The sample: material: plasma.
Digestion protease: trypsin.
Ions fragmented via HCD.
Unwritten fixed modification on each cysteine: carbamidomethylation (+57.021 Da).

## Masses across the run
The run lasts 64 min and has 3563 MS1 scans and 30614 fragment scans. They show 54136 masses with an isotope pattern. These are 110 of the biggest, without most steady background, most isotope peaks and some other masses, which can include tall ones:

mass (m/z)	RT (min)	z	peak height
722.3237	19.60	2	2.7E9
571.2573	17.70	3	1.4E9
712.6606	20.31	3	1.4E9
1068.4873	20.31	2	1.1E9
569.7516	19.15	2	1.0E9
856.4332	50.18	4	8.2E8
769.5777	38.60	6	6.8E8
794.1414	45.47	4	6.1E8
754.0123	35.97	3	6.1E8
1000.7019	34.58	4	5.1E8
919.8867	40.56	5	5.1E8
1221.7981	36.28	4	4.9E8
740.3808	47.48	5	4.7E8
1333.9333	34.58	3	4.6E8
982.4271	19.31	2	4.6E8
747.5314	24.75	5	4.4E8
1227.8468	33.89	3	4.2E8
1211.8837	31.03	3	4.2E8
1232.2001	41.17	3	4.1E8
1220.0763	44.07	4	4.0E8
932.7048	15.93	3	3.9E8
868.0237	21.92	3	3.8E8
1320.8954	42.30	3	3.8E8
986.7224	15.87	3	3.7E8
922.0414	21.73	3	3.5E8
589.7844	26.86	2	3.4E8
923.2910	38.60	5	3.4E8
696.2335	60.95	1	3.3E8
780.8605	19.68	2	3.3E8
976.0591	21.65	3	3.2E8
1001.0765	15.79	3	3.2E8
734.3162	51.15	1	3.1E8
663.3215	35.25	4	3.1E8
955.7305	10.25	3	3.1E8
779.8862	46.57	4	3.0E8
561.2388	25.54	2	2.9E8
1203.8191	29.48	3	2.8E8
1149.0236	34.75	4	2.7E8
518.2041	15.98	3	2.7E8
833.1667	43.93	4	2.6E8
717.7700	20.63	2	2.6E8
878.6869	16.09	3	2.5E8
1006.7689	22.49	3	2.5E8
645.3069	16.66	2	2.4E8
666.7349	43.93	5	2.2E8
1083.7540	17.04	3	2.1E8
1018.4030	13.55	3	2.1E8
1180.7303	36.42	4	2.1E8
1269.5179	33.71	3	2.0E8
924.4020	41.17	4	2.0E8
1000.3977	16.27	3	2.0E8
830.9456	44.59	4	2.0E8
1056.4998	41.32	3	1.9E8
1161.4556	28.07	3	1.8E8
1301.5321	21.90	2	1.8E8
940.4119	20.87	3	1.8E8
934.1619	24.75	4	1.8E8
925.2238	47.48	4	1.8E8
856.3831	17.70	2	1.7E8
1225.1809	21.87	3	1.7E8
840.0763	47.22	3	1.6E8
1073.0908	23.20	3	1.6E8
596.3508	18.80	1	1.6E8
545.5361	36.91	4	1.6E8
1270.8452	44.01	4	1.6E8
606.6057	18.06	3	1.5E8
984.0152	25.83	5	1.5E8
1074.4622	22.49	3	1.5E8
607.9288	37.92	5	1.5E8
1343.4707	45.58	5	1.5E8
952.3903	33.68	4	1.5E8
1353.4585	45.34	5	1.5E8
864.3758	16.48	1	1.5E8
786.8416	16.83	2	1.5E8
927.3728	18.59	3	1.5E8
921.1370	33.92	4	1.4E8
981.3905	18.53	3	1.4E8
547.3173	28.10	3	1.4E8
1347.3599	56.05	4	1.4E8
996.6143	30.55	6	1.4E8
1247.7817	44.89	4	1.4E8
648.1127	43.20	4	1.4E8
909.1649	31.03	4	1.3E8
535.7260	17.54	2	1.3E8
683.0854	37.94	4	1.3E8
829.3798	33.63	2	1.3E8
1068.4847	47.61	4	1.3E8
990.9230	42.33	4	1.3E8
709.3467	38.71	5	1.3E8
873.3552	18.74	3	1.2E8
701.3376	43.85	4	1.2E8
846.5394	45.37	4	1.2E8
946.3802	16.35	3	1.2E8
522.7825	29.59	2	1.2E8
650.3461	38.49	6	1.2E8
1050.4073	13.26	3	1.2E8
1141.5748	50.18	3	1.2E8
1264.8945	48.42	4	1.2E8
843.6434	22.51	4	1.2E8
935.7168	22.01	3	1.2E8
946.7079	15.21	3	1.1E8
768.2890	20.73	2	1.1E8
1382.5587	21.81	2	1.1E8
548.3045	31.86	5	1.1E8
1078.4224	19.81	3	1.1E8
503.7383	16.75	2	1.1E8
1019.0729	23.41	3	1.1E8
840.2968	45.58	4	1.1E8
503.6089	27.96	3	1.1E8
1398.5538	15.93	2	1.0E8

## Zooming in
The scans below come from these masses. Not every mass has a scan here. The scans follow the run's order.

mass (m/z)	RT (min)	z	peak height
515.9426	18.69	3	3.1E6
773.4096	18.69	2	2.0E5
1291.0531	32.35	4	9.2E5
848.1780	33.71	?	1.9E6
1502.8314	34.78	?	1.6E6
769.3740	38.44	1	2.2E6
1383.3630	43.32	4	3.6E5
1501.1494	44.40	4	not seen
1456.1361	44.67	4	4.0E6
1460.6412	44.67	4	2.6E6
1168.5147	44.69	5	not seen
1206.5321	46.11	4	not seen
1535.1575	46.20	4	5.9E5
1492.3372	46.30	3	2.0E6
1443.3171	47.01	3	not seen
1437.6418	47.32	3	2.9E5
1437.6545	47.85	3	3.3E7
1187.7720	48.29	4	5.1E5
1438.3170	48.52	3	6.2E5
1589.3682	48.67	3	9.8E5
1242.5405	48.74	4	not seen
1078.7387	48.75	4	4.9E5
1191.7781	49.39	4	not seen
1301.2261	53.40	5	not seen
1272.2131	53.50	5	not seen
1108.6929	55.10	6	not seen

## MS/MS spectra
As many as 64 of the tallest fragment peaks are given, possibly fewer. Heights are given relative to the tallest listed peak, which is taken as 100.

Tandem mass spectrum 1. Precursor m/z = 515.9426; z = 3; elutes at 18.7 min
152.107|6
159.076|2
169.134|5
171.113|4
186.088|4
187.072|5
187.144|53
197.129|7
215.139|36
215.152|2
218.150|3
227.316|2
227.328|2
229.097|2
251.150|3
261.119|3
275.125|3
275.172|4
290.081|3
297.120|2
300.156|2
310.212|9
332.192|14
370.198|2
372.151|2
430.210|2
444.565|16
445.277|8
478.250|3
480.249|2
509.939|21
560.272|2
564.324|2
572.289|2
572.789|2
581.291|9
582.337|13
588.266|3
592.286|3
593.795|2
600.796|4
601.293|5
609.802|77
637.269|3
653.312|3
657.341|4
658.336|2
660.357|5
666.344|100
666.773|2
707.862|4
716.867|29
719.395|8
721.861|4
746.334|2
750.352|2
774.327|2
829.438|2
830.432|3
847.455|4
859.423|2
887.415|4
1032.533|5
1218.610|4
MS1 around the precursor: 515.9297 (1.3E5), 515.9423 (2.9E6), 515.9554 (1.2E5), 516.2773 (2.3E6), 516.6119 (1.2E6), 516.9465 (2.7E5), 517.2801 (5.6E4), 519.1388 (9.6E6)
Rank 1: LTIGEGQQHHLGGAK, probability 0.99
Peak labels:
152.107|6 <?>
159.076|2 <int(GE-28)>
169.134|5 <?>
171.113|4 <int(IG)>
186.088|4 <int(GQ)>
187.072|5 <int(GE)>
187.144|53 <a2>
197.129|7 <b2-18>
215.139|36 <b2>
215.152|2 <?>
218.150|3 <y2>
227.316|2 <?>
227.328|2 <?>
229.097|2 <?>
251.150|3 <int(HL)>
261.119|3 <?>
275.125|3 <int(HH)>
275.172|4 <y3>
290.081|3 <?>
297.120|2 <?>
300.156|2 <int(IGE)>
310.212|9 <b3-18>
332.192|14 <y4>
370.198|2 <?>
372.151|2 <int(GEGQ)>
430.210|2 <?>
444.565|16 <y13^3+>
445.277|8 <y5>
478.250|3 <y14^3+>
480.249|2 <?>
509.939|21 <p-18^3+>
560.272|2 <?>
564.324|2 <?>
572.289|2 <y11-18^2+>
572.789|2 <y11-18^2+ iso1>
581.291|9 <y11^2+>
582.337|13 <y6>
588.266|3 <?>
592.286|3 <?>
593.795|2 <?>
600.796|4 <y12-18^2+>
601.293|5 <y12-17^2+>
609.802|77 <y12^2+>
637.269|3 <?>
653.312|3 <?>
657.341|4 <y13-18^2+>
658.336|2 <?>
660.357|5 <?>
666.344|100 <y13^2+>
666.773|2 <?>
707.862|4 <y14-18^2+>
716.867|29 <y14^2+>
719.395|8 <y7>
721.861|4 <?>
746.334|2 <?>
750.352|2 <?>
774.327|2 <?>
829.438|2 <?>
830.432|3 <y8-17>
847.455|4 <y8>
859.423|2 <?>
887.415|4 <?>
1032.533|5 <y10>
1218.610|4 <?>

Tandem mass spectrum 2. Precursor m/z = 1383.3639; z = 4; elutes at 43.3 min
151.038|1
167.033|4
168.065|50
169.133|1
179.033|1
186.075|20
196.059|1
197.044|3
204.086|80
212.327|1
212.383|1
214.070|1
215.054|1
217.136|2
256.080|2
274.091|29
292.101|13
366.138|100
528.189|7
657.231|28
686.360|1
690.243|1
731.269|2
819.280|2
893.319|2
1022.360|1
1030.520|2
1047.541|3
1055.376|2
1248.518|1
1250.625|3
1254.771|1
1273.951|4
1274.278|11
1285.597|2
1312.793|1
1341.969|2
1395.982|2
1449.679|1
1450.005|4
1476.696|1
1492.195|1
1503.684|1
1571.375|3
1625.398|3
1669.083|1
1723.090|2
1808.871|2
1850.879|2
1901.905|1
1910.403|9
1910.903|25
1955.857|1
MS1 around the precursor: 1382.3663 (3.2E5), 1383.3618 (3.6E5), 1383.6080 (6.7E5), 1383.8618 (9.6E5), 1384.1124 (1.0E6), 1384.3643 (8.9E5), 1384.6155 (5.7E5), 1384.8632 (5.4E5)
Rank 1: unassigned

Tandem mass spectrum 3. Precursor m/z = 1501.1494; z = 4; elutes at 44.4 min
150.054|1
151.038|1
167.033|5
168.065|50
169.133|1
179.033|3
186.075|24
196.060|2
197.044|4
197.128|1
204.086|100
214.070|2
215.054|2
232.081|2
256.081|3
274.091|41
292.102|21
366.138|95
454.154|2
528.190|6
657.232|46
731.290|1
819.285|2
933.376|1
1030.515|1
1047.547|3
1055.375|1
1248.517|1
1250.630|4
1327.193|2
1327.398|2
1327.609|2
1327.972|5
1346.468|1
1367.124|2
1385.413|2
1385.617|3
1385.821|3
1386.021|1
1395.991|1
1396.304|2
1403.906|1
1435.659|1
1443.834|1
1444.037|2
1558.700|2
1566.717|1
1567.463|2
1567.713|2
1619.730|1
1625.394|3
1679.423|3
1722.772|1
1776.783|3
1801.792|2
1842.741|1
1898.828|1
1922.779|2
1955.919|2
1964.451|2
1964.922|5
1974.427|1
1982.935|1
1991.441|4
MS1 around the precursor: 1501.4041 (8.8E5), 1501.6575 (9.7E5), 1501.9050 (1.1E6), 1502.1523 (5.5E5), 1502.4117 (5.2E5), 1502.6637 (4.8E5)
Rank 1: unidentified

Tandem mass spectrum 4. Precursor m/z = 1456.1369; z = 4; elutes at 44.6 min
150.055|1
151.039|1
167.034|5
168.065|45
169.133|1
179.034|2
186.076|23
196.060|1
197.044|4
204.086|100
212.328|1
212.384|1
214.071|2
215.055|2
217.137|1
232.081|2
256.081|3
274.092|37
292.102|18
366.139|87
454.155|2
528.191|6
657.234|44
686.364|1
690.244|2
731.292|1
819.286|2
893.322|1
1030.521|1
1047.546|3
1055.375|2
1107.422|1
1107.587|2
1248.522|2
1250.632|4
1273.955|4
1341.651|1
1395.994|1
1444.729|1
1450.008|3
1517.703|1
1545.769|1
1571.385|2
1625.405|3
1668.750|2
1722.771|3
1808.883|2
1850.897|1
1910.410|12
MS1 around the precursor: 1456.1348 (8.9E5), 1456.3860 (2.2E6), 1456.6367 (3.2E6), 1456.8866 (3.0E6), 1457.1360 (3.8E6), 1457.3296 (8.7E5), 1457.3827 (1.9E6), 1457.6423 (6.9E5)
Rank 1: no peptide assigned

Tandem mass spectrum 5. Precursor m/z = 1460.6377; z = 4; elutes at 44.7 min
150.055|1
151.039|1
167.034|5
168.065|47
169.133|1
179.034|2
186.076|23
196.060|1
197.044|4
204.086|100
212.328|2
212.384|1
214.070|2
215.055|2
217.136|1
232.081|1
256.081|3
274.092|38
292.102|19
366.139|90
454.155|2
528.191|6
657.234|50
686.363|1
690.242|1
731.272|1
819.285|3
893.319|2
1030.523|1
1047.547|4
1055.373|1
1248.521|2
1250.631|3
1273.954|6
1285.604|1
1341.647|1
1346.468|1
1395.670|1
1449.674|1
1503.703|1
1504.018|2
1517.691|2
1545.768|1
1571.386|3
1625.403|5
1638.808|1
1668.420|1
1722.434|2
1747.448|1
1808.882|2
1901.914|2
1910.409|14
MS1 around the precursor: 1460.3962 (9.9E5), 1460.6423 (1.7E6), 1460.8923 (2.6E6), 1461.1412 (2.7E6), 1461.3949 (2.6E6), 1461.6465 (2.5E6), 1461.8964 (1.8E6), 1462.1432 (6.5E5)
Rank 1: none found

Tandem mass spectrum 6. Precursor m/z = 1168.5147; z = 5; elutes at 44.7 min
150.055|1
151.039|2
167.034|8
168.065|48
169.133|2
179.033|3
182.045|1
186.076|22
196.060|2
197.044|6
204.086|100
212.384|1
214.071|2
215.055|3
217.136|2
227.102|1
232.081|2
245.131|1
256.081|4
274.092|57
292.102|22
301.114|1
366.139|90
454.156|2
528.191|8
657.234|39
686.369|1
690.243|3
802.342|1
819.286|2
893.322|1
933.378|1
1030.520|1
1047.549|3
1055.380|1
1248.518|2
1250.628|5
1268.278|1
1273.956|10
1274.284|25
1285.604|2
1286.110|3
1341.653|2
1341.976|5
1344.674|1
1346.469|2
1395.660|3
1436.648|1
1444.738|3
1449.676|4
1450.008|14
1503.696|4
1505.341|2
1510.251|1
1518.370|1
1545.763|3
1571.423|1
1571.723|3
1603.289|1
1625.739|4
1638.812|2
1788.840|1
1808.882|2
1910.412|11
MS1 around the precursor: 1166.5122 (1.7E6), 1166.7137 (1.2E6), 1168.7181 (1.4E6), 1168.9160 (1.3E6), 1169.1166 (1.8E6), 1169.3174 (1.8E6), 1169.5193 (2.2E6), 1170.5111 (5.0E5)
Rank 1: no reliable match

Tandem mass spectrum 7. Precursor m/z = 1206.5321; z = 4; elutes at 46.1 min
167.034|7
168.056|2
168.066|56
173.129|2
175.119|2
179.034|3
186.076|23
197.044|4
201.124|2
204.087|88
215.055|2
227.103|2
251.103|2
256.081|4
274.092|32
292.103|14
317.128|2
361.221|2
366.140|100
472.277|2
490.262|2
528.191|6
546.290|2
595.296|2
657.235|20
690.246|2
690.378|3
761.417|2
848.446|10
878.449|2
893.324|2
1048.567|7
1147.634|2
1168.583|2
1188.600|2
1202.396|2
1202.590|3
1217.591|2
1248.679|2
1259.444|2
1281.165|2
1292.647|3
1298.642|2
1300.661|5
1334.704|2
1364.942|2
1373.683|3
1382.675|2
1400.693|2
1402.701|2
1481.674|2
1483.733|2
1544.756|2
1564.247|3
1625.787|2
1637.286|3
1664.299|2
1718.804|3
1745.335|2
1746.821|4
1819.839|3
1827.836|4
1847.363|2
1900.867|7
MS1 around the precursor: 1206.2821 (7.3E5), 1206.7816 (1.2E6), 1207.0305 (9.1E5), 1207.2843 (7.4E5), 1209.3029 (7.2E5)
Rank 1: GCVLLSYLN(HexNAc5Hex6Fuc1NeuAc1)ETVTVSASLESVR isolated at M+1, probability 0.90
Peak labels:
167.034|7 <?>
168.056|2 <?>
168.066|56 <oxonium HexNAc-2H2O>
173.129|2 <int(LS-28)>
175.119|2 <y1>
179.034|3 <?>
186.076|23 <oxonium HexNAc-H2O>
197.044|4 <?>
201.124|2 <int(LS)>
204.087|88 <oxonium HexNAc>
215.055|2 <?>
227.103|2 <?>
251.103|2 <int(SY)>
256.081|4 <?>
274.092|32 <oxonium NeuAc-H2O>
292.103|14 <oxonium NeuAc>
317.128|2 <b3>
361.221|2 <y3>
366.140|100 <oxonium HexHexNAc>
472.277|2 <?>
490.262|2 <y4>
528.191|6 <oxonium Hex2HexNAc>
546.290|2 <?>
595.296|2 <?>
657.235|20 <oxonium HexHexNAcNeuAc>
690.246|2 <?>
690.378|3 <y6>
761.417|2 <y7>
848.446|10 <y8>
878.449|2 <?>
893.324|2 <?>
1048.567|7 <y10>
1147.634|2 <y11>
1168.583|2 <?>
1188.600|2 <?>
1202.396|2 <?>
1202.590|3 <?>
1217.591|2 <?>
1248.679|2 <y12>
1259.444|2 <?>
1281.165|2 <?>
1292.647|3 <?>
1298.642|2 <?>
1300.661|5 <Y1^2+>
1334.704|2 <?>
1364.942|2 <?>
1373.683|3 <Y1+Fuc^2+>
1382.675|2 <?>
1400.693|2 <?>
1402.701|2 <?>
1481.674|2 <?>
1483.733|2 <?>
1544.756|2 <?>
1564.247|3 <Y4^2+>
1625.787|2 <?>
1637.286|3 <?>
1664.299|2 <?>
1718.804|3 <?>
1745.335|2 <?>
1746.821|4 <?>
1819.839|3 <?>
1827.836|4 <?>
1847.363|2 <?>
1900.867|7 <?>

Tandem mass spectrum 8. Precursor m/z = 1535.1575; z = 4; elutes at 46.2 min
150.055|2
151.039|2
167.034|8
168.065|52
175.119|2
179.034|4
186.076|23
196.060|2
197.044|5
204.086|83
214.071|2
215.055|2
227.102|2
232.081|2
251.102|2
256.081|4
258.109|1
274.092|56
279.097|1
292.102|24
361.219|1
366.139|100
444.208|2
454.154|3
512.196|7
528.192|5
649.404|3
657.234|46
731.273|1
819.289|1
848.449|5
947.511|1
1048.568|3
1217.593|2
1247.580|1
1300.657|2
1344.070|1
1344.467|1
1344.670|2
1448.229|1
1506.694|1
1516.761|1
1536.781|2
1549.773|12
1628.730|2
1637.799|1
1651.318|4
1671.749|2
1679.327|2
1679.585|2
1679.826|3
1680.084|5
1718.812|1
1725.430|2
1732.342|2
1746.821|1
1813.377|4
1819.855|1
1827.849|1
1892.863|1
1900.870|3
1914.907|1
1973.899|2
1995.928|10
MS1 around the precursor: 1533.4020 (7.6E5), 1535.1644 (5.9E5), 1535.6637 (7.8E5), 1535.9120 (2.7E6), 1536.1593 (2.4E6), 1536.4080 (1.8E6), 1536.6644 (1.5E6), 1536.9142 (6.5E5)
Rank 1: unidentified

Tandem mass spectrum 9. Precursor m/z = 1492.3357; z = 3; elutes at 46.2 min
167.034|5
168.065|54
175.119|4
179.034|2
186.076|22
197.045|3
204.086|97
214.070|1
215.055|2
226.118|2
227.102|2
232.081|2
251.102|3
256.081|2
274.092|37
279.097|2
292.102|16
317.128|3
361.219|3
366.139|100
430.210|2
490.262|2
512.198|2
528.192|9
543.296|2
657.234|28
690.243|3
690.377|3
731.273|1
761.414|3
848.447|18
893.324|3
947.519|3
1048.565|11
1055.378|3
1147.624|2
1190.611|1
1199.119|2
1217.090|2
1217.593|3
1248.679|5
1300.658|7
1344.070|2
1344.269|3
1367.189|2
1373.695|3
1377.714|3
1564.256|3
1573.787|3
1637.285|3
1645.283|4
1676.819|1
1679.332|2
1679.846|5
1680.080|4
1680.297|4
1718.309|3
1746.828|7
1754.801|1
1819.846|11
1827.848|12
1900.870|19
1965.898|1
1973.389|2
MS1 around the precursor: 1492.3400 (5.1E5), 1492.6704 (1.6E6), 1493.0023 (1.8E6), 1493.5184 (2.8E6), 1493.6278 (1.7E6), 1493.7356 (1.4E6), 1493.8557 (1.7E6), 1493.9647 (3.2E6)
Rank 1: GCVLLSYLNETVTVSASLESVR, glycosylated (about 2077 Da of glycan, composition uncertain), taking the precursor as the M+1 isotope peak, probability 0.90
Peak labels:
167.034|5 <?>
168.065|54 <oxonium HexNAc-2H2O>
175.119|4 <y1>
179.034|2 <?>
186.076|22 <oxonium HexNAc-H2O>
197.045|3 <?>
204.086|97 <oxonium HexNAc>
214.070|1 <?>
215.055|2 <?>
226.118|2 <?>
227.102|2 <?>
232.081|2 <?>
251.102|3 <int(SY)>
256.081|2 <?>
274.092|37 <?>
279.097|2 <?>
292.102|16 <?>
317.128|3 <b3>
361.219|3 <y3>
366.139|100 <oxonium HexHexNAc>
430.210|2 <b4>
490.262|2 <y4>
512.198|2 <oxonium HexHexNAcFuc>
528.192|9 <oxonium Hex2HexNAc>
543.296|2 <b5>
657.234|28 <?>
690.243|3 <?>
690.377|3 <y6>
731.273|1 <?>
761.414|3 <y7>
848.447|18 <y8>
893.324|3 <?>
947.519|3 <y9>
1048.565|11 <y10>
1055.378|3 <?>
1147.624|2 <y11>
1190.611|1 <?>
1199.119|2 <Y0^2+>
1217.090|2 <?>
1217.593|3 <?>
1248.679|5 <y12>
1300.658|7 <Y1^2+>
1344.070|2 <?>
1344.269|3 <?>
1367.189|2 <?>
1373.695|3 <Y1+Fuc^2+>
1377.714|3 <y13>
1564.256|3 <Y4^2+>
1573.787|3 <?>
1637.285|3 <?>
1645.283|4 <Y5^2+>
1676.819|1 <?>
1679.332|2 <?>
1679.846|5 <?>
1680.080|4 <?>
1680.297|4 <?>
1718.309|3 <?>
1746.828|7 <?>
1754.801|1 <?>
1819.846|11 <?>
1827.848|12 <?>
1900.870|19 <?>
1965.898|1 <?>
1973.389|2 <?>

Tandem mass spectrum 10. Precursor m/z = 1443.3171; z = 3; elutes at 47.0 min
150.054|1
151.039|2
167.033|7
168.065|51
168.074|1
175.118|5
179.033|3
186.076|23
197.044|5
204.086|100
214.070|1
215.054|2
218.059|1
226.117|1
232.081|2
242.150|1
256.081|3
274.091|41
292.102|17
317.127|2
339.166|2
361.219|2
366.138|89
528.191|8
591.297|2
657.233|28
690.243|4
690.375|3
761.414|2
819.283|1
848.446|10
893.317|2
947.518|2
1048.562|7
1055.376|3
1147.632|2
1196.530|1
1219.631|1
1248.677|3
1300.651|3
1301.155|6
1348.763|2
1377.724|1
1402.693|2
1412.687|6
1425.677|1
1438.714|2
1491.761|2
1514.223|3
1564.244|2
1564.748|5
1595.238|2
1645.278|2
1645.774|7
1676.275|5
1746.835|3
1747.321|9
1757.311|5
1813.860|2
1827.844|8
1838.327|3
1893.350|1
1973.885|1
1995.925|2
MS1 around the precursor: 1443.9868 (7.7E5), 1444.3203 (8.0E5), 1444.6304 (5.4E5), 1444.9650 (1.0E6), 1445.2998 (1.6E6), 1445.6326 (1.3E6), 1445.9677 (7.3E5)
Rank 1: GCVLLSYLNETVTVSASLESVR with an N-glycan of about 1931 Da, composition not settled, probability 0.90
Peak labels:
150.054|1 <?>
151.039|2 <?>
167.033|7 <?>
168.065|51 <oxonium HexNAc-2H2O>
168.074|1 <?>
175.118|5 <y1>
179.033|3 <?>
186.076|23 <oxonium HexNAc-H2O>
197.044|5 <?>
204.086|100 <oxonium HexNAc>
214.070|1 <?>
215.054|2 <?>
218.059|1 <b2>
226.117|1 <?>
232.081|2 <?>
242.150|1 <?>
256.081|3 <?>
274.091|41 <?>
292.102|17 <?>
317.127|2 <b3>
339.166|2 <?>
361.219|2 <y3>
366.138|89 <oxonium HexHexNAc>
528.191|8 <oxonium Hex2HexNAc>
591.297|2 <?>
657.233|28 <?>
690.243|4 <?>
690.375|3 <y6>
761.414|2 <y7>
819.283|1 <?>
848.446|10 <y8>
893.317|2 <?>
947.518|2 <y9>
1048.562|7 <y10>
1055.376|3 <?>
1147.632|2 <y11>
1196.530|1 <?>
1219.631|1 <?>
1248.677|3 <y12>
1300.651|3 <Y1^2+>
1301.155|6 <Y1^2+ iso1>
1348.763|2 <?>
1377.724|1 <y13>
1402.693|2 <?>
1412.687|6 <?>
1425.677|1 <?>
1438.714|2 <?>
1491.761|2 <y14>
1514.223|3 <?>
1564.244|2 <Y4^2+>
1564.748|5 <Y4^2+ iso1>
1595.238|2 <?>
1645.278|2 <Y5^2+>
1645.774|7 <?>
1676.275|5 <?>
1746.835|3 <?>
1747.321|9 <?>
1757.311|5 <?>
1813.860|2 <?>
1827.844|8 <?>
1838.327|3 <?>
1893.350|1 <?>
1973.885|1 <?>
1995.925|2 <?>

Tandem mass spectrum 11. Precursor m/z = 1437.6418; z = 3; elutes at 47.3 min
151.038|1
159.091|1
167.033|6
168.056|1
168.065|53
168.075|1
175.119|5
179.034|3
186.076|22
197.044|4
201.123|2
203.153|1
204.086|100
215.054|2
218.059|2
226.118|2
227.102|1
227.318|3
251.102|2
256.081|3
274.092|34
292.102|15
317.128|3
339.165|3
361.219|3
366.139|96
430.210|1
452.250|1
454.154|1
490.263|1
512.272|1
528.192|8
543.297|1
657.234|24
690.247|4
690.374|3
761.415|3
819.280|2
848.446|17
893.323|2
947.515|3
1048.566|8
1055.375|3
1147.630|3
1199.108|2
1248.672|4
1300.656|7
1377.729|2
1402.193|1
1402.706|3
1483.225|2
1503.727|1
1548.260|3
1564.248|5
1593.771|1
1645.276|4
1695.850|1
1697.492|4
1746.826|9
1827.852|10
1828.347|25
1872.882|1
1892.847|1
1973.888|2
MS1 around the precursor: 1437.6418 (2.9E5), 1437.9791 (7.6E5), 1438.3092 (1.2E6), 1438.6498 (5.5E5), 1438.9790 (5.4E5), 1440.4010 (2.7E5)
Rank 1: GCVLLSYLN(HexNAc4Hex5NeuAc1)ETVTVSASLESVR, probability 0.90
Peak labels:
151.038|1 <?>
159.091|1 <?>
167.033|6 <?>
168.056|1 <?>
168.065|53 <oxonium HexNAc-2H2O>
168.075|1 <?>
175.119|5 <y1>
179.034|3 <?>
186.076|22 <oxonium HexNAc-H2O>
197.044|4 <?>
201.123|2 <int(LS)>
203.153|1 <?>
204.086|100 <oxonium HexNAc>
215.054|2 <?>
218.059|2 <b2>
226.118|2 <?>
227.102|1 <?>
227.318|3 <?>
251.102|2 <int(SY)>
256.081|3 <?>
274.092|34 <oxonium NeuAc-H2O>
292.102|15 <oxonium NeuAc>
317.128|3 <b3>
339.165|3 <?>
361.219|3 <y3>
366.139|96 <oxonium HexHexNAc>
430.210|1 <b4>
452.250|1 <?>
454.154|1 <?>
490.263|1 <y4>
512.272|1 <?>
528.192|8 <oxonium Hex2HexNAc>
543.297|1 <b5>
657.234|24 <oxonium HexHexNAcNeuAc>
690.247|4 <?>
690.374|3 <y6>
761.415|3 <y7>
819.280|2 <?>
848.446|17 <y8>
893.323|2 <?>
947.515|3 <y9>
1048.566|8 <y10>
1055.375|3 <?>
1147.630|3 <y11>
1199.108|2 <Y0^2+>
1248.672|4 <y12>
1300.656|7 <Y1^2+>
1377.729|2 <y13>
1402.193|1 <Y2^2+>
1402.706|3 <Y2^2+ iso1>
1483.225|2 <Y3^2+>
1503.727|1 <?>
1548.260|3 <?>
1564.248|5 <Y4^2+>
1593.771|1 <?>
1645.276|4 <Y5^2+>
1695.850|1 <?>
1697.492|4 <?>
1746.826|9 <?>
1827.852|10 <?>
1828.347|25 <?>
1872.882|1 <?>
1892.847|1 <?>
1973.888|2 <?>

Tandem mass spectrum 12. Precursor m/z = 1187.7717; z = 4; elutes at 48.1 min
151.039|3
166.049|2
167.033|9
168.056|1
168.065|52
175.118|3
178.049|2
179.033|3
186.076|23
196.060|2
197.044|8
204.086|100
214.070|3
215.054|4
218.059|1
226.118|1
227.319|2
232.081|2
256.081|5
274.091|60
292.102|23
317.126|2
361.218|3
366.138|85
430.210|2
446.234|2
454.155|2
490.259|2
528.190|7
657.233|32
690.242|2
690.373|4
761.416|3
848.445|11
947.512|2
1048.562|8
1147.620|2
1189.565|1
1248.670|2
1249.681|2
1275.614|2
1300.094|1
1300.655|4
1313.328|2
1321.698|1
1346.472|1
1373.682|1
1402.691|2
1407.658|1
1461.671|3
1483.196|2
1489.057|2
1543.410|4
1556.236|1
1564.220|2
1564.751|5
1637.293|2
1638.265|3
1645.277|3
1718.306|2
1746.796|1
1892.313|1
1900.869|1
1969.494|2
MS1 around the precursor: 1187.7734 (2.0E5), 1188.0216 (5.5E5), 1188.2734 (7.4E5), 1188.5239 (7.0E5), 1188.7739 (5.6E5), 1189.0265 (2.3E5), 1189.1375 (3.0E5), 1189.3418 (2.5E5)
Rank 1: GCVLLSYLN(HexNAc4Hex5Fuc1NeuAc2)ETVTVSASLESVR, probability 0.90
Peak labels:
151.039|3 <?>
166.049|2 <?>
167.033|9 <?>
168.056|1 <?>
168.065|52 <oxonium HexNAc-2H2O>
175.118|3 <y1>
178.049|2 <?>
179.033|3 <?>
186.076|23 <oxonium HexNAc-H2O>
196.060|2 <?>
197.044|8 <?>
204.086|100 <oxonium HexNAc>
214.070|3 <?>
215.054|4 <?>
218.059|1 <b2>
226.118|1 <?>
227.319|2 <?>
232.081|2 <?>
256.081|5 <?>
274.091|60 <oxonium NeuAc-H2O>
292.102|23 <oxonium NeuAc>
317.126|2 <b3>
361.218|3 <y3>
366.138|85 <oxonium HexHexNAc>
430.210|2 <b4>
446.234|2 <?>
454.155|2 <?>
490.259|2 <y4>
528.190|7 <oxonium Hex2HexNAc>
657.233|32 <oxonium HexHexNAcNeuAc>
690.242|2 <?>
690.373|4 <y6>
761.416|3 <y7>
848.445|11 <y8>
947.512|2 <y9>
1048.562|8 <y10>
1147.620|2 <y11>
1189.565|1 <?>
1248.670|2 <y12>
1249.681|2 <y12 iso1>
1275.614|2 <?>
1300.094|1 <?>
1300.655|4 <Y1^2+>
1313.328|2 <?>
1321.698|1 <?>
1346.472|1 <?>
1373.682|1 <Y1+Fuc^2+>
1402.691|2 <?>
1407.658|1 <?>
1461.671|3 <?>
1483.196|2 <?>
1489.057|2 <?>
1543.410|4 <?>
1556.236|1 <?>
1564.220|2 <?>
1564.751|5 <?>
1637.293|2 <?>
1638.265|3 <?>
1645.277|3 <Y5^2+>
1718.306|2 <?>
1746.796|1 <?>
1892.313|1 <?>
1900.869|1 <?>
1969.494|2 <?>

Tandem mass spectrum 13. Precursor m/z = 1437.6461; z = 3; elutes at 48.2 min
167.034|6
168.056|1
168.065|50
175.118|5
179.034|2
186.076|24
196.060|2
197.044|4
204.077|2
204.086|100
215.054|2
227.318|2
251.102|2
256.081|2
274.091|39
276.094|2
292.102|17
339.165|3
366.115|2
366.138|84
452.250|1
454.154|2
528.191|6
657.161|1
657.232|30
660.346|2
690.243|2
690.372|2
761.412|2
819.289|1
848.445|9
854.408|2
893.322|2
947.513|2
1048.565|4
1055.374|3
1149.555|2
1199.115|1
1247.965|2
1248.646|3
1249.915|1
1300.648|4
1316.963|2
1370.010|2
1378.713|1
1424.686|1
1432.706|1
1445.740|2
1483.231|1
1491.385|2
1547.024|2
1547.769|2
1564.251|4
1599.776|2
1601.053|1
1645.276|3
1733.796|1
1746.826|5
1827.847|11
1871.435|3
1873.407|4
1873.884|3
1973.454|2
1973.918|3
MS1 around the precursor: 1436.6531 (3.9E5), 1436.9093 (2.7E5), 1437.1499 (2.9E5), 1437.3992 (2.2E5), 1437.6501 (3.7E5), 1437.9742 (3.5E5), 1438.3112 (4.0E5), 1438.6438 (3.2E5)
Rank 1: GCVLLSYLN(HexNAc4Hex5NeuAc1)ETVTVSASLESVR, probability 0.90
Peak labels:
167.034|6 <?>
168.056|1 <?>
168.065|50 <oxonium HexNAc-2H2O>
175.118|5 <y1>
179.034|2 <?>
186.076|24 <oxonium HexNAc-H2O>
196.060|2 <?>
197.044|4 <?>
204.077|2 <?>
204.086|100 <oxonium HexNAc>
215.054|2 <?>
227.318|2 <?>
251.102|2 <int(SY)>
256.081|2 <?>
274.091|39 <oxonium NeuAc-H2O>
276.094|2 <?>
292.102|17 <oxonium NeuAc>
339.165|3 <?>
366.115|2 <?>
366.138|84 <oxonium HexHexNAc>
452.250|1 <?>
454.154|2 <?>
528.191|6 <oxonium Hex2HexNAc>
657.161|1 <?>
657.232|30 <oxonium HexHexNAcNeuAc>
660.346|2 <?>
690.243|2 <?>
690.372|2 <y6>
761.412|2 <y7>
819.289|1 <?>
848.445|9 <y8>
854.408|2 <?>
893.322|2 <?>
947.513|2 <y9>
1048.565|4 <y10>
1055.374|3 <?>
1149.555|2 <b10>
1199.115|1 <Y0^2+>
1247.965|2 <?>
1248.646|3 <?>
1249.915|1 <?>
1300.648|4 <Y1^2+>
1316.963|2 <?>
1370.010|2 <?>
1378.713|1 <?>
1424.686|1 <?>
1432.706|1 <b13-18>
1445.740|2 <?>
1483.231|1 <Y3^2+>
1491.385|2 <?>
1547.024|2 <?>
1547.769|2 <?>
1564.251|4 <Y4^2+>
1599.776|2 <?>
1601.053|1 <?>
1645.276|3 <Y5^2+>
1733.796|1 <?>
1746.826|5 <?>
1827.847|11 <?>
1871.435|3 <?>
1873.407|4 <?>
1873.884|3 <?>
1973.454|2 <?>
1973.918|3 <?>

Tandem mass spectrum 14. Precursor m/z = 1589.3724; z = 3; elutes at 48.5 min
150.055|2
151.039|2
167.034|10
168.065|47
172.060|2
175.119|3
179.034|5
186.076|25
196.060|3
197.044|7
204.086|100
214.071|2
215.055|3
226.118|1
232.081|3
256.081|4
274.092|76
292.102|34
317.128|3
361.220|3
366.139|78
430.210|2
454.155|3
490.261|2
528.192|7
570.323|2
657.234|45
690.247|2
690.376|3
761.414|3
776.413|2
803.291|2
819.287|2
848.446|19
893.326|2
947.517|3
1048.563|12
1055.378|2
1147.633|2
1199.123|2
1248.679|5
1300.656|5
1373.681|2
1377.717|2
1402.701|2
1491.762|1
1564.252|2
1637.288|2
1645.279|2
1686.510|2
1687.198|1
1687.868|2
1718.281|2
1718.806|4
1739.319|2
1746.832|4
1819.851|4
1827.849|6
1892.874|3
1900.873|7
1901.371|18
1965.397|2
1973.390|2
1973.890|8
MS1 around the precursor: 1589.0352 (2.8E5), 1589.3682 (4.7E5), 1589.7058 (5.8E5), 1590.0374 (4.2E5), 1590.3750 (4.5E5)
Rank 1: GCVLLSYLNETVTVSASLESVR plus an N-glycan near 2368 Da; its composition is open, taking the precursor as the M+1 isotope peak, probability 0.90
Peak labels:
150.055|2 <?>
151.039|2 <?>
167.034|10 <?>
168.065|47 <oxonium HexNAc-2H2O>
172.060|2 <?>
175.119|3 <y1>
179.034|5 <?>
186.076|25 <oxonium HexNAc-H2O>
196.060|3 <?>
197.044|7 <?>
204.086|100 <oxonium HexNAc>
214.071|2 <?>
215.055|3 <?>
226.118|1 <?>
232.081|3 <?>
256.081|4 <?>
274.092|76 <oxonium NeuAc-H2O>
292.102|34 <oxonium NeuAc>
317.128|3 <b3>
361.220|3 <y3>
366.139|78 <oxonium HexHexNAc>
430.210|2 <b4>
454.155|3 <?>
490.261|2 <y4>
528.192|7 <oxonium Hex2HexNAc>
570.323|2 <?>
657.234|45 <oxonium HexHexNAcNeuAc>
690.247|2 <?>
690.376|3 <y6>
761.414|3 <y7>
776.413|2 <?>
803.291|2 <?>
819.287|2 <?>
848.446|19 <y8>
893.326|2 <?>
947.517|3 <y9>
1048.563|12 <y10>
1055.378|2 <?>
1147.633|2 <y11>
1199.123|2 <Y0^2+>
1248.679|5 <y12>
1300.656|5 <Y1^2+>
1373.681|2 <Y1+Fuc^2+>
1377.717|2 <y13>
1402.701|2 <?>
1491.762|1 <y14>
1564.252|2 <Y4^2+>
1637.288|2 <?>
1645.279|2 <Y5^2+>
1686.510|2 <?>
1687.198|1 <?>
1687.868|2 <?>
1718.281|2 <?>
1718.806|4 <?>
1739.319|2 <?>
1746.832|4 <?>
1819.851|4 <?>
1827.849|6 <?>
1892.874|3 <?>
1900.873|7 <?>
1901.371|18 <?>
1965.397|2 <?>
1973.390|2 <?>
1973.890|8 <?>

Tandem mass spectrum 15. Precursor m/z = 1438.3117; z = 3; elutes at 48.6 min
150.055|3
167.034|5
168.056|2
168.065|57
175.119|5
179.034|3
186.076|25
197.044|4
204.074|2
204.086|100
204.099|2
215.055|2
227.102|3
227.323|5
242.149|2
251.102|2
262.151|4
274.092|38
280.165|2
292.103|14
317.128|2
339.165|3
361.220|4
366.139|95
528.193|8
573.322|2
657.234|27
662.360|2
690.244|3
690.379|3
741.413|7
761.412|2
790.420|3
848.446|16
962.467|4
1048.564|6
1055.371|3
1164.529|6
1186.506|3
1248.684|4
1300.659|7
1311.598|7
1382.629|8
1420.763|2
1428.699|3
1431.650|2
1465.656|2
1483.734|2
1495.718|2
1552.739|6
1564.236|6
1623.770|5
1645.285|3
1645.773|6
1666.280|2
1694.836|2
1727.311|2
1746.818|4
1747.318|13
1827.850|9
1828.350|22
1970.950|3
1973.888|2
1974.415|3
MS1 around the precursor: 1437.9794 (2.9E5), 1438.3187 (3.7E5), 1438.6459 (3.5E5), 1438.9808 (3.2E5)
Rank 1: GCVLLSYLN(HexNAc4Hex5NeuAc1)ETVTVSASLESVR isolated at M+2, probability 0.90
Peak labels:
150.055|3 <?>
167.034|5 <?>
168.056|2 <?>
168.065|57 <oxonium HexNAc-2H2O>
175.119|5 <y1>
179.034|3 <?>
186.076|25 <oxonium HexNAc-H2O>
197.044|4 <?>
204.074|2 <?>
204.086|100 <oxonium HexNAc>
204.099|2 <?>
215.055|2 <?>
227.102|3 <?>
227.323|5 <?>
242.149|2 <?>
251.102|2 <int(SY)>
262.151|4 <?>
274.092|38 <oxonium NeuAc-H2O>
280.165|2 <?>
292.103|14 <oxonium NeuAc>
317.128|2 <b3>
339.165|3 <?>
361.220|4 <y3>
366.139|95 <oxonium HexHexNAc>
528.193|8 <oxonium Hex2HexNAc>
573.322|2 <?>
657.234|27 <oxonium HexHexNAcNeuAc>
662.360|2 <?>
690.244|3 <?>
690.379|3 <y6>
741.413|7 <?>
761.412|2 <y7>
790.420|3 <?>
848.446|16 <y8>
962.467|4 <?>
1048.564|6 <y10>
1055.371|3 <?>
1164.529|6 <?>
1186.506|3 <?>
1248.684|4 <y12>
1300.659|7 <Y1^2+>
1311.598|7 <?>
1382.629|8 <?>
1420.763|2 <?>
1428.699|3 <?>
1431.650|2 <?>
1465.656|2 <?>
1483.734|2 <?>
1495.718|2 <?>
1552.739|6 <?>
1564.236|6 <?>
1623.770|5 <?>
1645.285|3 <Y5^2+>
1645.773|6 <Y5^2+ iso1>
1666.280|2 <?>
1694.836|2 <?>
1727.311|2 <?>
1746.818|4 <?>
1747.318|13 <?>
1827.850|9 <?>
1828.350|22 <?>
1970.950|3 <?>
1973.888|2 <?>
1974.415|3 <?>

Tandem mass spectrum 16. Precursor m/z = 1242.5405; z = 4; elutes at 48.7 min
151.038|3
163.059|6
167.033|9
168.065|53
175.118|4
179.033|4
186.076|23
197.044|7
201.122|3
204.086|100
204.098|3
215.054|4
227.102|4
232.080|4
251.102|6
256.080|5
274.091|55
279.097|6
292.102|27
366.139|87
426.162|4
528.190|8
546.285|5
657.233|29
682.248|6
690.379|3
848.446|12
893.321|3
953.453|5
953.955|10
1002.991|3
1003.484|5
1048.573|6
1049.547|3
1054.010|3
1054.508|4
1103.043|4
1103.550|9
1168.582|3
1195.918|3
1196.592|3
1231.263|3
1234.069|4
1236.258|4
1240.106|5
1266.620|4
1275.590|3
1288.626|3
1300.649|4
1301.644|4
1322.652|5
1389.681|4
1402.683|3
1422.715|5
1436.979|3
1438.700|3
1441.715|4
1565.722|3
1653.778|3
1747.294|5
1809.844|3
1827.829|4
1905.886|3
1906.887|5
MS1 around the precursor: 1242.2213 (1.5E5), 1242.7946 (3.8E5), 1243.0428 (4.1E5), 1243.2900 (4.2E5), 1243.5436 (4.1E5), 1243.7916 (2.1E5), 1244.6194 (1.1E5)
Rank 1: no peptide assigned

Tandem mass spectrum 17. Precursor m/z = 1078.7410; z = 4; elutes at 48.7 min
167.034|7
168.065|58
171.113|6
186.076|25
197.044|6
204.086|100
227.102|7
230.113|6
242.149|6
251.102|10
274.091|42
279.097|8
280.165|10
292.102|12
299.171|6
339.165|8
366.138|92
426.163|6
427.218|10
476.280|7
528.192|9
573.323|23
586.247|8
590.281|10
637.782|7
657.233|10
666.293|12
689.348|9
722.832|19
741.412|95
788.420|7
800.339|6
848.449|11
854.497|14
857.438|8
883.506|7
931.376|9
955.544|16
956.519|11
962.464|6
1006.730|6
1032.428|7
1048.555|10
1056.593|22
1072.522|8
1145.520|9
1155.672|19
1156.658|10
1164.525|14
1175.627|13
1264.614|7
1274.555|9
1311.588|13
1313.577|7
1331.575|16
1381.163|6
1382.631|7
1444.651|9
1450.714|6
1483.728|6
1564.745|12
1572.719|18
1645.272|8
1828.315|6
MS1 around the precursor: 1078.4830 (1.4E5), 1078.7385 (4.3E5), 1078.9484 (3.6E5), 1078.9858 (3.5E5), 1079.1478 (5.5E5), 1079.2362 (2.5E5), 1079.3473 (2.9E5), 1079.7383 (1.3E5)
Rank 1: not identified

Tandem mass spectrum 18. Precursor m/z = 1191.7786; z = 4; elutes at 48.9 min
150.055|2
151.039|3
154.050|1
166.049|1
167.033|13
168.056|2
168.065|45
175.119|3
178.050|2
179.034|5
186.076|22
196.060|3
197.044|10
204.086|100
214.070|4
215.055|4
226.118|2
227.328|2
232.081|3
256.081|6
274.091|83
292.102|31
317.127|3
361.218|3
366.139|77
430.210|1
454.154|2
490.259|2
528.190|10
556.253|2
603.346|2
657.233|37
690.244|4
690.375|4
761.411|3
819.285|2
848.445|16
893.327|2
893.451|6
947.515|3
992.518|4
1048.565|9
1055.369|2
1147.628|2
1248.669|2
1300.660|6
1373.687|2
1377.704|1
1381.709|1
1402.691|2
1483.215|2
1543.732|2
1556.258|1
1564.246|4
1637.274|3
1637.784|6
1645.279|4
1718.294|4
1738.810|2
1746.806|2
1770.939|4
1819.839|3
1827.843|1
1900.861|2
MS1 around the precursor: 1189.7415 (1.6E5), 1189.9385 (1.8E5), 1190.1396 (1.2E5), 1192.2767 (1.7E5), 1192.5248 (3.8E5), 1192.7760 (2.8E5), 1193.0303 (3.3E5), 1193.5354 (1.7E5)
Rank 1: GCVLLSYLNETVTVSASLESVR with an N-glycan of about 2367 Da, composition not settled, probability 0.90
Peak labels:
150.055|2 <?>
151.039|3 <?>
154.050|1 <?>
166.049|1 <?>
167.033|13 <?>
168.056|2 <?>
168.065|45 <oxonium HexNAc-2H2O>
175.119|3 <y1>
178.050|2 <?>
179.034|5 <?>
186.076|22 <oxonium HexNAc-H2O>
196.060|3 <?>
197.044|10 <?>
204.086|100 <oxonium HexNAc>
214.070|4 <?>
215.055|4 <?>
226.118|2 <?>
227.328|2 <?>
232.081|3 <?>
256.081|6 <?>
274.091|83 <oxonium NeuAc-H2O>
292.102|31 <oxonium NeuAc>
317.127|3 <b3>
361.218|3 <y3>
366.139|77 <oxonium HexHexNAc>
430.210|1 <b4>
454.154|2 <?>
490.259|2 <y4>
528.190|10 <oxonium Hex2HexNAc>
556.253|2 <?>
603.346|2 <y5>
657.233|37 <oxonium HexHexNAcNeuAc>
690.244|4 <?>
690.375|4 <y6>
761.411|3 <y7>
819.285|2 <?>
848.445|16 <y8>
893.327|2 <?>
893.451|6 <?>
947.515|3 <y9>
992.518|4 <?>
1048.565|9 <y10>
1055.369|2 <?>
1147.628|2 <y11>
1248.669|2 <y12>
1300.660|6 <Y1^2+>
1373.687|2 <?>
1377.704|1 <y13>
1381.709|1 <?>
1402.691|2 <?>
1483.215|2 <Y3^2+>
1543.732|2 <?>
1556.258|1 <?>
1564.246|4 <Y4^2+>
1637.274|3 <?>
1637.784|6 <?>
1645.279|4 <Y5^2+>
1718.294|4 <?>
1738.810|2 <?>
1746.806|2 <?>
1770.939|4 <?>
1819.839|3 <?>
1827.843|1 <?>
1900.861|2 <?>

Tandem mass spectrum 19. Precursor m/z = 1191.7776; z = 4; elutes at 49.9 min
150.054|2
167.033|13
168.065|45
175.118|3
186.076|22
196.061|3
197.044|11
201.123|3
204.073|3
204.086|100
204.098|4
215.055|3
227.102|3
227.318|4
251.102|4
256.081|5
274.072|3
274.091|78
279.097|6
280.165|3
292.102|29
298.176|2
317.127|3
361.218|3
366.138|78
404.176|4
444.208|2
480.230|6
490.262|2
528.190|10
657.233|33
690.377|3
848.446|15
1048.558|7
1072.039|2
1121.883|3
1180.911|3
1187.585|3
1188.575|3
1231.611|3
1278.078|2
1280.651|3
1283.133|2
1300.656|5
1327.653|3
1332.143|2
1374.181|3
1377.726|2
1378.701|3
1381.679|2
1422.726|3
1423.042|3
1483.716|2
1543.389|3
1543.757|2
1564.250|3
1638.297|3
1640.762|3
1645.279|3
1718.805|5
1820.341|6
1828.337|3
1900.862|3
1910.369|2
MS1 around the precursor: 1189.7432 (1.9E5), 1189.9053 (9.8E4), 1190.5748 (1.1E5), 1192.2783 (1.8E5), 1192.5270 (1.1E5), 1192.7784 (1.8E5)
Rank 1: GCVLLSYLN(HexNAc4Hex6NeuAc2)ETVTVSASLESVR, probability 0.90
Peak labels:
150.054|2 <?>
167.033|13 <?>
168.065|45 <oxonium HexNAc-2H2O>
175.118|3 <y1>
186.076|22 <oxonium HexNAc-H2O>
196.061|3 <?>
197.044|11 <?>
201.123|3 <int(LS)>
204.073|3 <?>
204.086|100 <oxonium HexNAc>
204.098|4 <?>
215.055|3 <?>
227.102|3 <?>
227.318|4 <?>
251.102|4 <int(SY)>
256.081|5 <?>
274.072|3 <?>
274.091|78 <oxonium NeuAc-H2O>
279.097|6 <?>
280.165|3 <?>
292.102|29 <oxonium NeuAc>
298.176|2 <?>
317.127|3 <b3>
361.218|3 <y3>
366.138|78 <oxonium HexHexNAc>
404.176|4 <?>
444.208|2 <int(NETV)>
480.230|6 <?>
490.262|2 <y4>
528.190|10 <oxonium Hex2HexNAc>
657.233|33 <oxonium HexHexNAcNeuAc>
690.377|3 <y6>
848.446|15 <y8>
1048.558|7 <y10>
1072.039|2 <?>
1121.883|3 <?>
1180.911|3 <?>
1187.585|3 <?>
1188.575|3 <?>
1231.611|3 <?>
1278.078|2 <?>
1280.651|3 <?>
1283.133|2 <?>
1300.656|5 <Y1^2+>
1327.653|3 <?>
1332.143|2 <?>
1374.181|3 <?>
1377.726|2 <y13>
1378.701|3 <?>
1381.679|2 <?>
1422.726|3 <?>
1423.042|3 <?>
1483.716|2 <?>
1543.389|3 <?>
1543.757|2 <?>
1564.250|3 <Y4^2+>
1638.297|3 <?>
1640.762|3 <?>
1645.279|3 <Y5^2+>
1718.805|5 <?>
1820.341|6 <?>
1828.337|3 <?>
1900.862|3 <?>
1910.369|2 <?>

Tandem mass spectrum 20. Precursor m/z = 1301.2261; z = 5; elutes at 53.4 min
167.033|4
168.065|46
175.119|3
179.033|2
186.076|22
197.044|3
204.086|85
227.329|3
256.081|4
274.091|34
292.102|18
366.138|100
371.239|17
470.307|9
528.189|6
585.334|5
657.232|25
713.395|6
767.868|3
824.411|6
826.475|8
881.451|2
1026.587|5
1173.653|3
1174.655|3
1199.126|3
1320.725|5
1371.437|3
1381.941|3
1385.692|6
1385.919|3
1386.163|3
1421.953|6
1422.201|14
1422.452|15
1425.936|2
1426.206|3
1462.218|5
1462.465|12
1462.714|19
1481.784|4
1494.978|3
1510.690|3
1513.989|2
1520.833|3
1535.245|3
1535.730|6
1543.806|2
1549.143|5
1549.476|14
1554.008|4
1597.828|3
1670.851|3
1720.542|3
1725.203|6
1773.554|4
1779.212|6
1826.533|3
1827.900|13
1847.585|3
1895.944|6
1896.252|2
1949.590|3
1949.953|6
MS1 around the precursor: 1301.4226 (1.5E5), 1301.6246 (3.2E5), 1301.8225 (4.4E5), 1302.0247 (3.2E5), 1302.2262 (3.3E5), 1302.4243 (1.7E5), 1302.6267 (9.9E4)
Rank 1: SNHVSRTEVSSNHVLIYLDKVSN(HexNAc4Hex5Fuc1NeuAc1)QTLSLFFTVLQDVPVR, probability 0.90
Peak labels:
167.033|4 <?>
168.065|46 <oxonium HexNAc-2H2O>
175.119|3 <y1>
179.033|2 <?>
186.076|22 <oxonium HexNAc-H2O>
197.044|3 <?>
204.086|85 <oxonium HexNAc>
227.329|3 <?>
256.081|4 <?>
274.091|34 <oxonium NeuAc-H2O>
292.102|18 <oxonium NeuAc>
366.138|100 <oxonium HexHexNAc>
371.239|17 <y3>
470.307|9 <y4>
528.189|6 <oxonium Hex2HexNAc>
585.334|5 <y5>
657.232|25 <oxonium HexHexNAcNeuAc>
713.395|6 <y6>
767.868|3 <b14^2+>
824.411|6 <b15^2+>
826.475|8 <y7>
881.451|2 <?>
1026.587|5 <y9>
1173.653|3 <y10>
1174.655|3 <y10 iso1>
1199.126|3 <?>
1320.725|5 <y11>
1371.437|3 <?>
1381.941|3 <?>
1385.692|6 <?>
1385.919|3 <?>
1386.163|3 <?>
1421.953|6 <?>
1422.201|14 <?>
1422.452|15 <?>
1425.936|2 <?>
1426.206|3 <?>
1462.218|5 <?>
1462.465|12 <?>
1462.714|19 <?>
1481.784|4 <?>
1494.978|3 <?>
1510.690|3 <?>
1513.989|2 <?>
1520.833|3 <y13>
1535.245|3 <?>
1535.730|6 <?>
1543.806|2 <?>
1549.143|5 <Y1^3+>
1549.476|14 <Y1^3+ iso1>
1554.008|4 <?>
1597.828|3 <Y1+Fuc^3+>
1670.851|3 <Y3^3+>
1720.542|3 <?>
1725.203|6 <?>
1773.554|4 <?>
1779.212|6 <?>
1826.533|3 <?>
1827.900|13 <?>
1847.585|3 <?>
1895.944|6 <?>
1896.252|2 <?>
1949.590|3 <?>
1949.953|6 <?>

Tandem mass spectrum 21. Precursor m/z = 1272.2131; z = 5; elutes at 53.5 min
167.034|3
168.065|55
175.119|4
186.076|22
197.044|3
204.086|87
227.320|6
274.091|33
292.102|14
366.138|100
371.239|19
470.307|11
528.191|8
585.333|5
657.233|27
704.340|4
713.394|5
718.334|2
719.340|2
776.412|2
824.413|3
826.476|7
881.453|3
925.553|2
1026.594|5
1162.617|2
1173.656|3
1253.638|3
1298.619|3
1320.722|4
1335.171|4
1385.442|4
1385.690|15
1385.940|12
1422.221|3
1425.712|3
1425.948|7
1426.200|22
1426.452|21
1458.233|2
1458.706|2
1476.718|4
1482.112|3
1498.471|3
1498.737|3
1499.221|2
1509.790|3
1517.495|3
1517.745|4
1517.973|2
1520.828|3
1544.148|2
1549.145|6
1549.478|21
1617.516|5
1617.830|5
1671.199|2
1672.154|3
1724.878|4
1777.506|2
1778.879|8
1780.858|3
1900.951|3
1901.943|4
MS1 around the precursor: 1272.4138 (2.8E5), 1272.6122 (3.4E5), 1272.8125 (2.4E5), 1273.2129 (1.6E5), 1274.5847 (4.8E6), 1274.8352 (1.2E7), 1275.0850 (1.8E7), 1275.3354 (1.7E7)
Rank 1: SNHVSRTEVSSNHVLIYLDKVSN(HexNAc4Hex5NeuAc1)QTLSLFFTVLQDVPVR isolated at M+1, probability 0.90
Peak labels:
167.034|3 <?>
168.065|55 <oxonium HexNAc-2H2O>
175.119|4 <y1>
186.076|22 <oxonium HexNAc-H2O>
197.044|3 <?>
204.086|87 <oxonium HexNAc>
227.320|6 <?>
274.091|33 <oxonium NeuAc-H2O>
292.102|14 <oxonium NeuAc>
366.138|100 <oxonium HexHexNAc>
371.239|19 <y3>
470.307|11 <y4>
528.191|8 <oxonium Hex2HexNAc>
585.333|5 <y5>
657.233|27 <oxonium HexHexNAcNeuAc>
704.340|4 <?>
713.394|5 <y6>
718.334|2 <b13^2+>
719.340|2 <?>
776.412|2 <?>
824.413|3 <b15^2+>
826.476|7 <y7>
881.453|3 <?>
925.553|2 <y8>
1026.594|5 <y9>
1162.617|2 <?>
1173.656|3 <y10>
1253.638|3 <?>
1298.619|3 <b12>
1320.722|4 <y11>
1335.171|4 <?>
1385.442|4 <?>
1385.690|15 <?>
1385.940|12 <?>
1422.221|3 <?>
1425.712|3 <?>
1425.948|7 <?>
1426.200|22 <?>
1426.452|21 <?>
1458.233|2 <?>
1458.706|2 <?>
1476.718|4 <?>
1482.112|3 <?>
1498.471|3 <?>
1498.737|3 <?>
1499.221|2 <?>
1509.790|3 <?>
1517.495|3 <?>
1517.745|4 <?>
1517.973|2 <?>
1520.828|3 <y13>
1544.148|2 <?>
1549.145|6 <Y1^3+>
1549.478|21 <Y1^3+ iso1>
1617.516|5 <?>
1617.830|5 <?>
1671.199|2 <?>
1672.154|3 <?>
1724.878|4 <Y4^3+>
1777.506|2 <?>
1778.879|8 <Y5^3+>
1780.858|3 <?>
1900.951|3 <?>
1901.943|4 <?>

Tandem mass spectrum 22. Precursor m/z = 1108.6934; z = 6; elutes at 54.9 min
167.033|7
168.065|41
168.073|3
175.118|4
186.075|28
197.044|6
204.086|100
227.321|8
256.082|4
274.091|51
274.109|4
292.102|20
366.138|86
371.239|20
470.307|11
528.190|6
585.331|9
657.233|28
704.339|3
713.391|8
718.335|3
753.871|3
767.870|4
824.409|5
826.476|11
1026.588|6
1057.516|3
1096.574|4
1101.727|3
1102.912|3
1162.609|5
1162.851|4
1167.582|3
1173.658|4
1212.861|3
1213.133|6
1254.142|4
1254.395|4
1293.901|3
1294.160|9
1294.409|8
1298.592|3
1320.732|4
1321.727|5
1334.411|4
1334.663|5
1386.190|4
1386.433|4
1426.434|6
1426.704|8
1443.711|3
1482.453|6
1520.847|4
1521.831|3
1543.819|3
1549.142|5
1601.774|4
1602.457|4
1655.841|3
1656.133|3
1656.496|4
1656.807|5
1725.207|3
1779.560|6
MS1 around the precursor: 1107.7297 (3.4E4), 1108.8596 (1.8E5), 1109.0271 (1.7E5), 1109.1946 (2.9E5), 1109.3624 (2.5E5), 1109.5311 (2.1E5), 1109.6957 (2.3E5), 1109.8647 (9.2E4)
Rank 1: SNHVSRTEVSSNHVLIYLDKVSN(HexNAc4Hex5NeuAc2)QTLSLFFTVLQDVPVR, probability 0.90
Peak labels:
167.033|7 <?>
168.065|41 <oxonium HexNAc-2H2O>
168.073|3 <?>
175.118|4 <y1>
186.075|28 <oxonium HexNAc-H2O>
197.044|6 <?>
204.086|100 <oxonium HexNAc>
227.321|8 <?>
256.082|4 <?>
274.091|51 <oxonium NeuAc-H2O>
274.109|4 <?>
292.102|20 <oxonium NeuAc>
366.138|86 <oxonium HexHexNAc>
371.239|20 <y3>
470.307|11 <y4>
528.190|6 <oxonium Hex2HexNAc>
585.331|9 <y5>
657.233|28 <oxonium HexHexNAcNeuAc>
704.339|3 <?>
713.391|8 <y6>
718.335|3 <b13^2+>
753.871|3 <?>
767.870|4 <b14^2+>
824.409|5 <b15^2+>
826.476|11 <y7>
1026.588|6 <y9>
1057.516|3 <?>
1096.574|4 <?>
1101.727|3 <?>
1102.912|3 <?>
1162.609|5 <?>
1162.851|4 <?>
1167.582|3 <?>
1173.658|4 <y10>
1212.861|3 <?>
1213.133|6 <?>
1254.142|4 <?>
1254.395|4 <?>
1293.901|3 <Y4^4+>
1294.160|9 <Y4^4+ iso1>
1294.409|8 <Y4^4+ iso2>
1298.592|3 <b12>
1320.732|4 <y11>
1321.727|5 <y11 iso1>
1334.411|4 <Y5^4+>
1334.663|5 <Y5^4+ iso1>
1386.190|4 <?>
1386.433|4 <?>
1426.434|6 <?>
1426.704|8 <?>
1443.711|3 <?>
1482.453|6 <?>
1520.847|4 <y13>
1521.831|3 <?>
1543.819|3 <?>
1549.142|5 <Y1^3+>
1601.774|4 <?>
1602.457|4 <?>
1655.841|3 <?>
1656.133|3 <?>
1656.496|4 <?>
1656.807|5 <?>
1725.207|3 <?>
1779.560|6 <?>

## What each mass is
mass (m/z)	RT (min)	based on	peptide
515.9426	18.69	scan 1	LTIGEGQQHHLGGAK
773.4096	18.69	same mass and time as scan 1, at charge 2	LTIGEGQQHHLGGAK
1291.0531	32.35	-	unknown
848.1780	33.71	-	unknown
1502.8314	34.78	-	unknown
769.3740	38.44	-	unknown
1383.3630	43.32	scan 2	unknown
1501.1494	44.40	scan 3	unknown
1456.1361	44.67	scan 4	unknown
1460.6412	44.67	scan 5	unknown
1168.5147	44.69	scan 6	unknown
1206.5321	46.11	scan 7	GCVLLSYLN(HexNAc5Hex6Fuc1NeuAc1)ETVTVSASLESVR isolated at M+1
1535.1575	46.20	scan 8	unknown
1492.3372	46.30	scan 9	GCVLLSYLNETVTVSASLESVR, glycosylated (about 2077 Da of glycan, composition uncertain), taking the precursor as the M+1 isotope peak
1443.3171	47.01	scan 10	GCVLLSYLNETVTVSASLESVR, glycosylated (about 1931 Da of glycan, composition uncertain)
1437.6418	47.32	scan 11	GCVLLSYLN(HexNAc4Hex5NeuAc1)ETVTVSASLESVR
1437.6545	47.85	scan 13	GCVLLSYLN(HexNAc4Hex5NeuAc1)ETVTVSASLESVR
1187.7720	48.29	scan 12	GCVLLSYLN(HexNAc4Hex5Fuc1NeuAc2)ETVTVSASLESVR
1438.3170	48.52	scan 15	GCVLLSYLN(HexNAc4Hex5NeuAc1)ETVTVSASLESVR isolated at M+2
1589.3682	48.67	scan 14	GCVLLSYLNETVTVSASLESVR, glycosylated (about 2368 Da of glycan, composition uncertain), taking the precursor as the M+1 isotope peak
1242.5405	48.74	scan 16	unknown
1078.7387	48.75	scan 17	unknown
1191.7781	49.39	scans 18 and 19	GCVLLSYLNETVTVSASLESVR carrying about 2367 Da of N-glycan of unsettled composition
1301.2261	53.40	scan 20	SNHVSRTEVSSNHVLIYLDKVSN(HexNAc4Hex5Fuc1NeuAc1)QTLSLFFTVLQDVPVR
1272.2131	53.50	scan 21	SNHVSRTEVSSNHVLIYLDKVSN(HexNAc4Hex5NeuAc1)QTLSLFFTVLQDVPVR isolated at M+1
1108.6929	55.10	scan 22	SNHVSRTEVSSNHVLIYLDKVSN(HexNAc4Hex5NeuAc2)QTLSLFFTVLQDVPVR